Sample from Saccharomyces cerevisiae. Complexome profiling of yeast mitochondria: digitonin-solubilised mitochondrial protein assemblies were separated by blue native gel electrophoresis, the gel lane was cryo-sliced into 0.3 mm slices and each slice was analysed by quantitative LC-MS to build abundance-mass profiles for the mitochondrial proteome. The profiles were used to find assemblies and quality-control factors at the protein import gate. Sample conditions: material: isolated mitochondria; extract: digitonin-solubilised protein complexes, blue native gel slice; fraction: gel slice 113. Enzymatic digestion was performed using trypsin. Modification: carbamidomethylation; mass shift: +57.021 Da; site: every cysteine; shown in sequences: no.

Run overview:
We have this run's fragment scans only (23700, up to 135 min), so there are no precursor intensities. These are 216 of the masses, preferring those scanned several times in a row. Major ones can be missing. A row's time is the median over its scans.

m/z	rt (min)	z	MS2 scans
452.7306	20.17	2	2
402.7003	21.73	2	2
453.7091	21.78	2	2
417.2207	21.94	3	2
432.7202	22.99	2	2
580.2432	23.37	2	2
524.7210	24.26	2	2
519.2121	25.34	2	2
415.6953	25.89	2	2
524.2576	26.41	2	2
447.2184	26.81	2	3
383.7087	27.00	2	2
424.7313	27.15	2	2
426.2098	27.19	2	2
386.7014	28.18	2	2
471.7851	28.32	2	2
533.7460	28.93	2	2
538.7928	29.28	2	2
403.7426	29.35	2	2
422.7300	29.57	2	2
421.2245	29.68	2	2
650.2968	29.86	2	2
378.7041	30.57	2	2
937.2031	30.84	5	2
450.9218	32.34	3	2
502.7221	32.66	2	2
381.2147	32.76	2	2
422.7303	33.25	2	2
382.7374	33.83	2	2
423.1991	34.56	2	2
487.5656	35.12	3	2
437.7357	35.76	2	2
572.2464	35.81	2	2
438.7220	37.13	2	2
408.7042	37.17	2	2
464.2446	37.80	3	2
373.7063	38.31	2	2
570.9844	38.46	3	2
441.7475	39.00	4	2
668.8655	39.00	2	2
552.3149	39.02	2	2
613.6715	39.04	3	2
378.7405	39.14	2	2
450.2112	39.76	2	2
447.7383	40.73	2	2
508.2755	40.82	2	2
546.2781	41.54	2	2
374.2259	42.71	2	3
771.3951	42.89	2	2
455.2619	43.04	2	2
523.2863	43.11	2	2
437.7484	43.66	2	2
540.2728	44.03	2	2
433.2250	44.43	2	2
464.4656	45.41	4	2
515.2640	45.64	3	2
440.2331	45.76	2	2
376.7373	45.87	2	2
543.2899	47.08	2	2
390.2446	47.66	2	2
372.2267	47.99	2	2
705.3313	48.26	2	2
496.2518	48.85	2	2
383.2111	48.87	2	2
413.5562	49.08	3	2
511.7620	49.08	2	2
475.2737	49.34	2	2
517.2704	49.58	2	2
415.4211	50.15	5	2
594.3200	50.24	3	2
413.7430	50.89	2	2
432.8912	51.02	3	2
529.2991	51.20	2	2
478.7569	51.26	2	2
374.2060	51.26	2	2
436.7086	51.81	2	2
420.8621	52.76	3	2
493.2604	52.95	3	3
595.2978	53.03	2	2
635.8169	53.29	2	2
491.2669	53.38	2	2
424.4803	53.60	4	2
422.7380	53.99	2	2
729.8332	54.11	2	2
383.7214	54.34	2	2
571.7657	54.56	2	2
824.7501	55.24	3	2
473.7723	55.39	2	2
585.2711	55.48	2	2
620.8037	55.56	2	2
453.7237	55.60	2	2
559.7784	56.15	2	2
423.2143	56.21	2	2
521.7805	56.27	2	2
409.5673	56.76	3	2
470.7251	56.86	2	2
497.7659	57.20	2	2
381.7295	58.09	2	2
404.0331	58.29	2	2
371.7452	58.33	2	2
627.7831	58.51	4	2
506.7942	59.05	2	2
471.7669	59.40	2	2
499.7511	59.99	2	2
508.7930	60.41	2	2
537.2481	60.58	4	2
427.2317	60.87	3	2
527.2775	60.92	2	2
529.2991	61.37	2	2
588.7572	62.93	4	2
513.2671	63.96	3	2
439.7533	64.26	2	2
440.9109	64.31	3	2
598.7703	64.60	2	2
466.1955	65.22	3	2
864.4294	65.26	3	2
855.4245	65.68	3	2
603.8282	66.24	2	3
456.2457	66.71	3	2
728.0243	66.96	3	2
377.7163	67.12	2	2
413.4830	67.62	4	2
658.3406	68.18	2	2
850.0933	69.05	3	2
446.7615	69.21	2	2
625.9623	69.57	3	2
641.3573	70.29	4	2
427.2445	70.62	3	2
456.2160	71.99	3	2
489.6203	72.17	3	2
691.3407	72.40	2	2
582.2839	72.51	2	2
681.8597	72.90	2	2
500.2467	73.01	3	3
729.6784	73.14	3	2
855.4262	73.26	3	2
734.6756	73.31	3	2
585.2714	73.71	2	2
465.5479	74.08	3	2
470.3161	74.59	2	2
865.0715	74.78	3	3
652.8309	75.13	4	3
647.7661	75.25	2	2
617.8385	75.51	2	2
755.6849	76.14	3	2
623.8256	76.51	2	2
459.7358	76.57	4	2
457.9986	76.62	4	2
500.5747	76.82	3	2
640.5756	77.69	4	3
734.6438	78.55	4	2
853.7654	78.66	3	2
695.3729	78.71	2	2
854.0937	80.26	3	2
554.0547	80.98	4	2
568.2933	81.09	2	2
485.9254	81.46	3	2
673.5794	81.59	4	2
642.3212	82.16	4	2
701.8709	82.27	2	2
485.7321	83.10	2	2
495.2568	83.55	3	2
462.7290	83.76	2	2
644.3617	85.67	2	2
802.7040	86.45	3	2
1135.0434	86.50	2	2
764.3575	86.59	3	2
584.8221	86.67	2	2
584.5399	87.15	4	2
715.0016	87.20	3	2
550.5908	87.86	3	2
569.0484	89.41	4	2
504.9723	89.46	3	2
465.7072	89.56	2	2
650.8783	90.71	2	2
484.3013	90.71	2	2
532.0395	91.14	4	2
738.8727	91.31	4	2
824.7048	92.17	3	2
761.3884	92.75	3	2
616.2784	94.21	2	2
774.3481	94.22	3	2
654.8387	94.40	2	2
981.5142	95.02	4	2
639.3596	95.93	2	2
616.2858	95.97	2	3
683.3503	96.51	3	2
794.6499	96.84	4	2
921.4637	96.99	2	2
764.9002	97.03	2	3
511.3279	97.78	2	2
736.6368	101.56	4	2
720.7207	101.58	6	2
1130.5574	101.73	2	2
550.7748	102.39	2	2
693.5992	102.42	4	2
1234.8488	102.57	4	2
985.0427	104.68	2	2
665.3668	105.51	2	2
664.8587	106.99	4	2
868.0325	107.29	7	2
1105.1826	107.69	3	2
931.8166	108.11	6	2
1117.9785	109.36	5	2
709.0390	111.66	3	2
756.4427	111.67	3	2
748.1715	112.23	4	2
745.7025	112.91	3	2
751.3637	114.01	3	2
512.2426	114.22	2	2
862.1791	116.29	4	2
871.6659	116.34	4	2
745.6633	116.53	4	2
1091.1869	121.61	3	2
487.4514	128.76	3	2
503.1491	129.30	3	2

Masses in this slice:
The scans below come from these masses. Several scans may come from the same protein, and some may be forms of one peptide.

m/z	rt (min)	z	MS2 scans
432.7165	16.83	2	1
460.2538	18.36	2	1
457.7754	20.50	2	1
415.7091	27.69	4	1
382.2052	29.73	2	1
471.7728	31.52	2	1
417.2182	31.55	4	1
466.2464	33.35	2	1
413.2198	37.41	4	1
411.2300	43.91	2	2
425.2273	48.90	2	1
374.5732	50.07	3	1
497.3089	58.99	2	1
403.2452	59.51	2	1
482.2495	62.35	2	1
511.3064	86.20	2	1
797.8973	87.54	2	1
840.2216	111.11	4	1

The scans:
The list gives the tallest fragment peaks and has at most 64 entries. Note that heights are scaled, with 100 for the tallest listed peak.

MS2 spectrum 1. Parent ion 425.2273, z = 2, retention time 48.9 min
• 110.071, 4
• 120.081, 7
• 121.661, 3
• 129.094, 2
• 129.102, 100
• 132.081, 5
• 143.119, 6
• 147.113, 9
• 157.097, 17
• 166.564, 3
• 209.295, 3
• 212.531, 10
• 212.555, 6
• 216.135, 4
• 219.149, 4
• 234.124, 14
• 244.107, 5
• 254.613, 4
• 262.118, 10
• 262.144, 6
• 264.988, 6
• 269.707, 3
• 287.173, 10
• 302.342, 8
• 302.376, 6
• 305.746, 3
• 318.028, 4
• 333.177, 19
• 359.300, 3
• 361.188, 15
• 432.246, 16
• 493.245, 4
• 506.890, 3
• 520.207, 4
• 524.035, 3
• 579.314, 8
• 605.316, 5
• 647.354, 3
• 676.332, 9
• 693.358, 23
Explained peaks:
imm F	120.081
a2	129.102
y1	147.113
b2	157.097
internal NF-CO	234.124
internal NF	262.118
y3	333.177
internal VNF	361.188
y4	432.246
y5	579.314
y6-NH3	676.332
y6	693.358
Match: GVNFVAS[Formyl]K (confidence 90%)
Protein: Malate dehydrogenase, mitochondrial (MDH1, P17505)

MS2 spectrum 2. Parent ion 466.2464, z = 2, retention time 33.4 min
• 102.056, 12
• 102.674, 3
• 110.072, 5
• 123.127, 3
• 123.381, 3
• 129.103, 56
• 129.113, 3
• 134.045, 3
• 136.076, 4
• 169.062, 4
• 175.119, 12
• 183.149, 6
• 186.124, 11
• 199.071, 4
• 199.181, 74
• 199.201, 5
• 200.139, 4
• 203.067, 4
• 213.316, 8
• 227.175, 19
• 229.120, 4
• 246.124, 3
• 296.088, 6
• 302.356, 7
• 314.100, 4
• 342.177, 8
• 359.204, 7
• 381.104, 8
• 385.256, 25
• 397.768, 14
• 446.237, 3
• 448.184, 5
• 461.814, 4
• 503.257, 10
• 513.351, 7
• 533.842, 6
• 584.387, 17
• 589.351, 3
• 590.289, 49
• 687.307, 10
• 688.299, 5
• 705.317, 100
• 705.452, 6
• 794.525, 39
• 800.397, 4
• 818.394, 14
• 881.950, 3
Explained peaks:
imm R	129.113
y1	175.119
a2	199.181
internal DS	203.067
b2	227.175
internal LD	229.120
y3-NH3	342.177
y3	359.204
y4	446.237
y5	503.257
y6	590.289
y7-H2O	687.307
y7	705.317
y8-H2O	800.397
y8	818.394
Match: LLDSGSPSR (confidence 99%)
Protein: PUP1 protein homolog (YIL077C, P40508)

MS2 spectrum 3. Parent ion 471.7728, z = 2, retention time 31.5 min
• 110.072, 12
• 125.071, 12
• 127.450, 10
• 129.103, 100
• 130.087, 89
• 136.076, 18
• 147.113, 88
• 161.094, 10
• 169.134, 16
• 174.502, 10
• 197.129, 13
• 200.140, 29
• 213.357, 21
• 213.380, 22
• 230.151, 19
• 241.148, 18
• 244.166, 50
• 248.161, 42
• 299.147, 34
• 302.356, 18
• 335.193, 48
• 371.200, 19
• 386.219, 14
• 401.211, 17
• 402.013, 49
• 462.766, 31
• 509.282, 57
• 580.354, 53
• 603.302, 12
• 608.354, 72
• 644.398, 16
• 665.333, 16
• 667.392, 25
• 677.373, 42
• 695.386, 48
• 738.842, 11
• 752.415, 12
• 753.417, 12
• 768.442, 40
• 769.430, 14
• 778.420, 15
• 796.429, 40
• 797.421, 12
Explained peaks:
y1-H2O	129.103
y1-NH3	130.087
y1	147.113
y2-H2O	230.151
y2	248.161
b2	299.147
y3	335.193
parent-H2O++	462.766
b4	509.282
a5	580.354
b5	608.354
y6	644.398
a6	667.392
b6-H2O	677.373
b6	695.386
a7	768.442
b7-H2O	778.420
b7	796.429
Match: [Formyl]-NRPIVSTK (confidence 85%) / something else (confidence 15%)
Protein: Mitochondrial import inner membrane translocase subunit TIM21 (TIM21, P53220)

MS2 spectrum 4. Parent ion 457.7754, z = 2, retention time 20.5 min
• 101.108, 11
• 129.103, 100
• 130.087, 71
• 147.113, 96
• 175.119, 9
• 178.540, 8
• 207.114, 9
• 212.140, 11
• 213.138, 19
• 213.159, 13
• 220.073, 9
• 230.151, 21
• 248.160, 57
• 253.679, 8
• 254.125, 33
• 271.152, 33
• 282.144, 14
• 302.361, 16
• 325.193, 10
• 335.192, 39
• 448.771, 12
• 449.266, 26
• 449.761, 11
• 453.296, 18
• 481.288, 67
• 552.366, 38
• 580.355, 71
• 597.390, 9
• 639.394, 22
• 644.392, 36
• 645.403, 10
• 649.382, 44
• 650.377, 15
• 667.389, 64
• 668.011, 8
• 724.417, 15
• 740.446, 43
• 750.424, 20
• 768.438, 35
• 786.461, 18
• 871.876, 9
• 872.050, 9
Against scan 3, the neutral mass is about 27.99 Da lighter. The peaks in common include that scan's y1, y2, y3 and y6. Shifted by that mass: that scan's b2 to 271.152, b4 to 481.288, b5 to 580.355, b6 to 667.389, b7 to 768.438.
Explained peaks:
imm K	101.108
y1-H2O	129.103
y1-NH3	130.087
y1	147.113
internal IV	213.159
y2-H2O	230.151
y2	248.160
b2-NH3	254.125
b2	271.152
b6-H2O++	325.193
y3	335.192
parent-H2O++	448.771
parent-NH3++	449.266
a4	453.296
b4	481.288
b5	580.355
a6	639.394
y6	644.392
b6-H2O	649.382
b6	667.389
a7	740.446
b7-H2O	750.424
b7	768.438
Match: NRPIVSTK (confidence 99%)
Protein: Mitochondrial import inner membrane translocase subunit TIM21 (TIM21, P53220)

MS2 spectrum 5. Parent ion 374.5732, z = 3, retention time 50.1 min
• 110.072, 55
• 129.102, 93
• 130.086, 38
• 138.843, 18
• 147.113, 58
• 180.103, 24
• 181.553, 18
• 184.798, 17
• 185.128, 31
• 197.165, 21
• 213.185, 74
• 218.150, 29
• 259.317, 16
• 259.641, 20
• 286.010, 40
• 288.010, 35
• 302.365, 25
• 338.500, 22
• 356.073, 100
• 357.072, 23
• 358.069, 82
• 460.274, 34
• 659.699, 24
Explained peaks:
imm H	110.072
y1-H2O	129.102
y1-NH3	130.086
y1	147.113
y2	218.150
y4	460.274
Match: KIALVHLEAK (confidence 90%)
Protein: Mitochondrial import inner membrane translocase subunit TIM21 (TIM21, P53220)

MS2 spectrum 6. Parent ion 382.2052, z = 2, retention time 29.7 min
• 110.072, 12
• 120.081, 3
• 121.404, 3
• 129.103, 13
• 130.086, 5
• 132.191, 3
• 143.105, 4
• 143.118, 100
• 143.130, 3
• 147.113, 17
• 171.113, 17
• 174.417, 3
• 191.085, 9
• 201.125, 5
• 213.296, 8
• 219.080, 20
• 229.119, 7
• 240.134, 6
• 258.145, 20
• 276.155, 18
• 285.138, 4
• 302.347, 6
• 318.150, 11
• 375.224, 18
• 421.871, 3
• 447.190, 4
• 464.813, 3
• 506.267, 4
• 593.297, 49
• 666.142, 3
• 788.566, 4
Explained peaks:
y1-H2O	129.103
y1-NH3	130.086
a2	143.118
y1	147.113
b2	171.113
internal SM-CO	191.085
internal VE-CO	201.125
internal SM	219.080
internal VE	229.119
b3-H2O	240.134
b3	258.145
y2	276.155
internal VSM	318.150
y3	375.224
internal SMVE	447.190
y4	506.267
y5	593.297
Match: AVSMVEK (confidence 99%)
Protein: Mitochondrial import inner membrane translocase subunit TIM21 (TIM21, P53220)

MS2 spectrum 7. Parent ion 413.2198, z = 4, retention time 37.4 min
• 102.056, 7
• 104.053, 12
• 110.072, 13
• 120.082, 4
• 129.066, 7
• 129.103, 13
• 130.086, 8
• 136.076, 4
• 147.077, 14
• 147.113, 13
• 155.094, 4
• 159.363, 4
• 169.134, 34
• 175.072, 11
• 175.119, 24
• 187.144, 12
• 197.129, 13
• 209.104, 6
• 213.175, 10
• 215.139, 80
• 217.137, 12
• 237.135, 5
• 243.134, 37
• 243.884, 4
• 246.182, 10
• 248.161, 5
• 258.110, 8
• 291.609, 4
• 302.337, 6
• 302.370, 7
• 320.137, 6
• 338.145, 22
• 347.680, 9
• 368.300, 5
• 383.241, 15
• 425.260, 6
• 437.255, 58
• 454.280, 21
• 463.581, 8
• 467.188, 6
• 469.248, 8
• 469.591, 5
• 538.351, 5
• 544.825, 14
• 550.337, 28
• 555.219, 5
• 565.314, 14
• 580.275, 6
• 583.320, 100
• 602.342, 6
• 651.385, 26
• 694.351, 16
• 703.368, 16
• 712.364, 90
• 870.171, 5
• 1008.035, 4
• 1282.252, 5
Explained peaks:
imm E	102.056
imm M	104.053
imm H	110.072
y1	175.119
a2	217.137
y3	425.260
y11+++	469.248
y4	538.351
y8++	544.825
y9++	602.342
y11++	703.368
Match: LMSDDKRHELIHR (confidence 90%)
Protein: Malate dehydrogenase, mitochondrial (MDH1, P17505)

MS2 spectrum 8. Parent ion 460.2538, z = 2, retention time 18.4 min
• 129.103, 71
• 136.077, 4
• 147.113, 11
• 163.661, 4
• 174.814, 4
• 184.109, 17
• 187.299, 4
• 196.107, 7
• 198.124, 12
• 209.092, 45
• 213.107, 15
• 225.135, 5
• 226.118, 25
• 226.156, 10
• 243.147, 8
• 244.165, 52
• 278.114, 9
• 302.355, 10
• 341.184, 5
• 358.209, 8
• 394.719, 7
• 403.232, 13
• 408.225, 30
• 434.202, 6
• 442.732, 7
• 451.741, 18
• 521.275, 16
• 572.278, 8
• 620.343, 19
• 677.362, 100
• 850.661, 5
Explained peaks:
y1-H2O	129.103
imm Y	136.077
y1	147.113
b2-H2O	225.135
b2-NH3	226.118
y2-H2O	226.156
b2	243.147
y2	244.165
internal YN	278.114
y3-NH3	341.184
y3	358.209
y7-NH3++	394.719
y7++	403.232
internal GVYN	434.202
parent-NH3++	451.741
y4	521.275
y5	620.343
y6	677.362
Match: NKGVYNPK (confidence 99%)
Protein: Malate dehydrogenase, mitochondrial (MDH1, P17505)

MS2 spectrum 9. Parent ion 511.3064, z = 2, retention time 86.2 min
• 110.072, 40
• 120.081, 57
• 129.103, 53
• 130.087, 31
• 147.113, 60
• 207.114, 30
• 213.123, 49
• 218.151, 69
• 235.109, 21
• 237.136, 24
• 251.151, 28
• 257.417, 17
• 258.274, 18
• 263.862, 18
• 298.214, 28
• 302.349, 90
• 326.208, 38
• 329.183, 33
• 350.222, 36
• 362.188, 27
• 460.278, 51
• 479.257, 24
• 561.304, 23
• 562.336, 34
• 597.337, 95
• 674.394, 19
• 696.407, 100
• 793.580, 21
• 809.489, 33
Compared with scan 5, the neutral mass is about 100.10 Da lighter. The peaks in common include that scan's y1, y2 and y4.
Explained peaks:
imm H	110.072
y1-H2O	129.103
y1-NH3	130.087
y1	147.113
b2	213.123
y2	218.151
internal VH	237.136
internal HL	251.151
a3	298.214
b3	326.208
y3-H2O	329.183
internal LVH	350.222
y4	460.278
b5	562.336
y5	597.337
y6	696.407
y7	809.489
Match: [Formyl]-IALVHLEAK (confidence 90%)
Protein: Mitochondrial import inner membrane translocase subunit TIM21 (TIM21, P53220)

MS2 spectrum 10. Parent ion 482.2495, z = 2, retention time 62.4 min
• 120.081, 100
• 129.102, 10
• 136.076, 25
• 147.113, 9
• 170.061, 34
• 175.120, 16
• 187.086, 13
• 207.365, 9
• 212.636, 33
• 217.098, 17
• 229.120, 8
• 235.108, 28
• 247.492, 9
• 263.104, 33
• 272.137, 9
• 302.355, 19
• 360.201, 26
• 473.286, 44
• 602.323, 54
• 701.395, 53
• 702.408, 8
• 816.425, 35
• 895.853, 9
Explained peaks:
imm F	120.081
y1	175.120
internal VE	229.120
a2	235.108
b2	263.104
y2-NH3	272.137
y3	360.201
y4	473.286
y5	602.323
y6	701.395
y7	816.425
Match: FDVEIANR (confidence 99%)
Protein: Putative redox protein FMP46, mitochondrial (FMP46, P36141)

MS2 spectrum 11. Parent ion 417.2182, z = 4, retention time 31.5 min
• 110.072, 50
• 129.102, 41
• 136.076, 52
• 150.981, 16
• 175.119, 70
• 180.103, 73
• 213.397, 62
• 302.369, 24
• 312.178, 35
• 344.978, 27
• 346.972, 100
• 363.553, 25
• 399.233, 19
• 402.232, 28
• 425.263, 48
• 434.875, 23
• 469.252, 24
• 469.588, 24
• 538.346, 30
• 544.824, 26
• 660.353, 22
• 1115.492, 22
Compared with scan 7, the neutral mass is about 15.99 Da heavier. The peaks in common include scan 7's y1, y3, y4, y8++ and y11+++.
Explained peaks:
imm H	110.072
y1	175.119
y2	312.178
y8+++	363.553
y3	425.263
y11+++	469.252
y11+++ isotope	469.588
y4	538.346
y8++	544.824
Match: LM[Oxidation]SDDKRHELIHR (confidence 99%)
Protein: Malate dehydrogenase, mitochondrial (MDH1, P17505)

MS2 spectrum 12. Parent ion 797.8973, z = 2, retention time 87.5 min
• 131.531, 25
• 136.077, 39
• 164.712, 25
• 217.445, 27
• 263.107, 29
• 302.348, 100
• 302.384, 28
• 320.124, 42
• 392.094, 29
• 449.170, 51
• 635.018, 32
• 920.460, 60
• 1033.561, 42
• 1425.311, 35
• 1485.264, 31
Explained peaks:
imm Y	136.077
b2	263.107
b3	320.124
b4	449.170
y7	920.460
y8	1033.561
Match: [Formyl]-AYGELITNDKWTR (confidence 35%) / something else (confidence 65%)
Protein: Mitochondrial import inner membrane translocase subunit TIM21 (TIM21, P53220), if the peptide is right

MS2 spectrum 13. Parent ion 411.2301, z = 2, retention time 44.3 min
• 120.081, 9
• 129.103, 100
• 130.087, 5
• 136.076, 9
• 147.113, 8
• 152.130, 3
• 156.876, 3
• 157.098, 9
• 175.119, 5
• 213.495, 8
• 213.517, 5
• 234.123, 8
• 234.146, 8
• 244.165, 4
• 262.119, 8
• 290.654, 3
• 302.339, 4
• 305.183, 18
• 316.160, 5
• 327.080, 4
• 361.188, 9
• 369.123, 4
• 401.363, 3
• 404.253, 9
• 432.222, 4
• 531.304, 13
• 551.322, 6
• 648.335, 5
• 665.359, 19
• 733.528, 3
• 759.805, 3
Compared with scan 1, the neutral mass is about 27.99 Da lighter. Shared peaks include scan 1's b2 and y1. Shifted by that mass: scan 1's y3 to 305.183, y4 to 404.253, y5 to 551.322, y6 to 665.359.
Explained peaks:
imm F	120.081
a2	129.103
y1-NH3	130.087
y1	147.113
b2	157.098
internal NF-CO	234.123
y2	234.146
internal NF	262.119
y3	305.183
internal VNF	361.188
y4	404.253
y5	551.322
y6-NH3	648.335
y6	665.359
Match: GVNFVASK (confidence 99%)
Protein: Malate dehydrogenase, mitochondrial (MDH1, P17505)

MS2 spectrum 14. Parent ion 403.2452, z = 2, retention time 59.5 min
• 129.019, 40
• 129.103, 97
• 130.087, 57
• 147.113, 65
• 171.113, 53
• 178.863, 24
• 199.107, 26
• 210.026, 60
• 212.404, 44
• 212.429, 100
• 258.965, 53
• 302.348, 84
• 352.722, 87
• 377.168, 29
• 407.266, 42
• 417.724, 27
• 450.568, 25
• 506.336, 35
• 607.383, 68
Explained peaks:
y1-H2O	129.103
y1-NH3	130.087
y1	147.113
a2	171.113
b2	199.107
y6++	352.722
y3	407.266
y4	506.336
y5	607.383
Match: TPTVFLK (confidence 98%)
Protein: Dol-P-Man:Man(7)GlcNAc(2)-PP-Dol alpha-1,6-mannosyltransferase (ALG12, P53730)

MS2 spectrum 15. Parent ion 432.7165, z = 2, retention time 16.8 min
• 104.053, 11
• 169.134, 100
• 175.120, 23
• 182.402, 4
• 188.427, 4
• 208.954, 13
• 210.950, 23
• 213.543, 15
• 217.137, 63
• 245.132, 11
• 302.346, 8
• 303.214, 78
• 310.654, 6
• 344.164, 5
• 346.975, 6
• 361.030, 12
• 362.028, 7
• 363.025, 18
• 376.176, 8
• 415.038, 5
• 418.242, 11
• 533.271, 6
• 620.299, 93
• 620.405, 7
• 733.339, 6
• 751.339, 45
Explained peaks:
imm M	104.053
y1	175.120
a2	217.137
b2	245.132
y2	303.214
y5++	310.654
y6++	376.176
y3	418.242
y4	533.271
y5	620.299
y6-H2O	733.339
y6	751.339
Match: LMSDDKR (confidence 99%)
Protein: Malate dehydrogenase, mitochondrial (MDH1, P17505)

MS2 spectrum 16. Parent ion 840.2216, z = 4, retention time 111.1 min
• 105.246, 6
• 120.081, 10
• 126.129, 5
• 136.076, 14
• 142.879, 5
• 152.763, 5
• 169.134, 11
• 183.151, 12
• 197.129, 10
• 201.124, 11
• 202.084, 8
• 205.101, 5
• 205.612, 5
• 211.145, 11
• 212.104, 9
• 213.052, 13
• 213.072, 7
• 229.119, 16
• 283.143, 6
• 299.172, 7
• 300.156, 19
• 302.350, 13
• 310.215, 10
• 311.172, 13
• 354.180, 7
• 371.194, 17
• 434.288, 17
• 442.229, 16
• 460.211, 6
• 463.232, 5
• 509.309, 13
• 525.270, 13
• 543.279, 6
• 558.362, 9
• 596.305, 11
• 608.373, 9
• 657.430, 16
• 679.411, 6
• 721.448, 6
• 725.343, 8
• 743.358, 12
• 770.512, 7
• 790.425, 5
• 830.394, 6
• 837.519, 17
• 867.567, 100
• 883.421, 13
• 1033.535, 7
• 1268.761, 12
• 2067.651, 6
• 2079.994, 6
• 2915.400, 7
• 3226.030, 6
Explained peaks:
internal PV-CO	169.134
internal PI-CO	183.151
internal PV	197.129
a2	201.124
internal SN	202.084
internal PI	211.145
internal PN	212.104
b2	229.119
internal APN	283.143
internal VAQ	299.172
b3	300.156
internal VPI	310.215
internal NPV	311.172
internal APNA	354.180
b4	371.194
y8++	434.288
b5	442.229
internal PIVAQ	509.309
b6-H2O	525.270
b6	543.279
y5	558.362
b7-H2O	596.305
y6	657.430
b8-H2O	725.343
b8	743.358
y7	770.512
b9	830.394
y8	867.567
b10-H2O	883.421
y12	1268.761
Match: DLAAATAESAPNAAILVISNPVNSTVPIVAQVLK (confidence 90%)
Protein: Malate dehydrogenase, mitochondrial (MDH1, P17505)

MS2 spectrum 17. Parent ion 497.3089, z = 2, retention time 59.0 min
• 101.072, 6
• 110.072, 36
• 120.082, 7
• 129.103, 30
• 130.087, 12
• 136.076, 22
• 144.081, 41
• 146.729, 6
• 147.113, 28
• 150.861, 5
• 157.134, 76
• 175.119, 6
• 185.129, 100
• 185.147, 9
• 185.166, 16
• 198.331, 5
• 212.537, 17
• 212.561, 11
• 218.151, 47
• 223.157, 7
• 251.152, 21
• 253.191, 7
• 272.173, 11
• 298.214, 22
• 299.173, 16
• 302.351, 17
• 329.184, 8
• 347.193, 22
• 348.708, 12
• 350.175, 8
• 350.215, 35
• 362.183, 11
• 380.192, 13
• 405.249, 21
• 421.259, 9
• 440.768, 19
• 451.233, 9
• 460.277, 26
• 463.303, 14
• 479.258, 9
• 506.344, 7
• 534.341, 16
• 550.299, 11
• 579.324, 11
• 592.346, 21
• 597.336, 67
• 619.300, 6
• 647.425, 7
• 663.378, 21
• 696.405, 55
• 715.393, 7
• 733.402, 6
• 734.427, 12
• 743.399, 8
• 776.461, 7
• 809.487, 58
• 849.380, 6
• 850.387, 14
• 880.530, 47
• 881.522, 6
Relative to scan 9, this peptide measures about 28.00 Da lighter. The peaks in common include scan 9's y1, y2, y4, y5, y6 and y7. Moved by the same mass: that scan's b2 to 185.129, b3 to 298.214, b5 to 534.341.
Explained peaks:
imm H	110.072
y1-H2O	129.103
y1-NH3	130.087
y1	147.113
a2	157.134
b2	185.129
y2	218.151
internal HL-CO	223.157
internal HL	251.152
b3	298.214
y5++	299.173
y3-H2O	329.184
y3	347.193
y6++	348.708
internal HLE-H2O	362.183
internal HLE	380.192
y7++	405.249
internal ALVH	421.259
y8++	440.768
internal HLEA	451.233
y4	460.277
internal LVHL	463.303
a5	506.344
b5	534.341
y5-H2O	579.324
y5	597.336
b6	647.425
y6	696.405
b7	776.461
y7	809.487
y8	880.530
Match: IALVHLEAK (confidence 99%)
Protein: Mitochondrial import inner membrane translocase subunit TIM21 (TIM21, P53220)

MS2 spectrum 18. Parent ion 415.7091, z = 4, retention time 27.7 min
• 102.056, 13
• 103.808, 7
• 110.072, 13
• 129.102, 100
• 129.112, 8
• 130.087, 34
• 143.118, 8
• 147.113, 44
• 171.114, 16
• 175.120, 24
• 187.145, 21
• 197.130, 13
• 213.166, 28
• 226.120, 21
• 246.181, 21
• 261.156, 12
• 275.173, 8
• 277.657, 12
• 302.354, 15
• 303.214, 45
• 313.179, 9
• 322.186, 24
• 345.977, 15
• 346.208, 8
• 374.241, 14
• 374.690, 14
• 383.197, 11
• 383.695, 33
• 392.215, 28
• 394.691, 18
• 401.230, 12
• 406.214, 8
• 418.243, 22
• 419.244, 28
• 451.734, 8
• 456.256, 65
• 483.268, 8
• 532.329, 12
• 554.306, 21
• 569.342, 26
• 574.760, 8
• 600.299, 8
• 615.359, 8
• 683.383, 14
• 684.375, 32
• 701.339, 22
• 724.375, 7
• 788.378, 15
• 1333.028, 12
Explained peaks:
imm H	110.072
y1-H2O	129.102
y1-NH3	130.087
y1	147.113
y3	275.173
y6++	277.657
y4	346.208
y8++	394.691
y5	483.268
y6	554.306
y13-H2O++	600.299
y7	701.339
y8-CH4SO	724.375
y8	788.378
Match: AKN[Deamidated]GAGSATLSM[Oxidation]AHAGAK (confidence 90%)
Protein: Malate dehydrogenase, mitochondrial (MDH1, P17505)

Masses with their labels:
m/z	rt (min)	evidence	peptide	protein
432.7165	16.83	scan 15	LMSDDKR	MDH1
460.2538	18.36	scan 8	NKGVYNPK	MDH1
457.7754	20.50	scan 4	NRPIVSTK	TIM21
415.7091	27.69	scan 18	AKN[Deamidated]GAGSATLSM[Oxidation]AHAGAK	MDH1
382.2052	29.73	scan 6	AVSMVEK	TIM21
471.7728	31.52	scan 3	[Formyl]-NRPIVSTK	TIM21
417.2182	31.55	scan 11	LM[Oxidation]SDDKRHELIHR	MDH1
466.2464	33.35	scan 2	LLDSGSPSR	YIL077C
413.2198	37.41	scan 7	LMSDDKRHELIHR	MDH1
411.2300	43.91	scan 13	GVNFVASK	MDH1
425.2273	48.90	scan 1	GVNFVAS[Formyl]K	MDH1
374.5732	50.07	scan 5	KIALVHLEAK	TIM21
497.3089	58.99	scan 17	IALVHLEAK	TIM21
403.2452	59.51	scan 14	TPTVFLK	ALG12
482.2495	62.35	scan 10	FDVEIANR	FMP46
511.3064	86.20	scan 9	[Formyl]-IALVHLEAK	TIM21
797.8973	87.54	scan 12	[Formyl]-AYGELITNDKWTR (only a guess)	TIM21, if the peptide is right
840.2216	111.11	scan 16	DLAAATAESAPNAAILVISNPVNSTVPIVAQVLK	MDH1

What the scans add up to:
- Scans 1, 7, 8, 11, 13, 15, 16 and 18: 6 peptides of Malate dehydrogenase, mitochondrial (MDH1, P17505). These scans cover residues 118-159, 211-223, 234-251 and 327-334 of its 334 residues.
- Scans 3, 4, 5, 6, 9 and 17: 4 peptides of Mitochondrial import inner membrane translocase subunit TIM21 (TIM21, P53220). These scans cover residues 112-118, 153-160 and 181-190 of its 239 residues. Scan 12 may belong here too.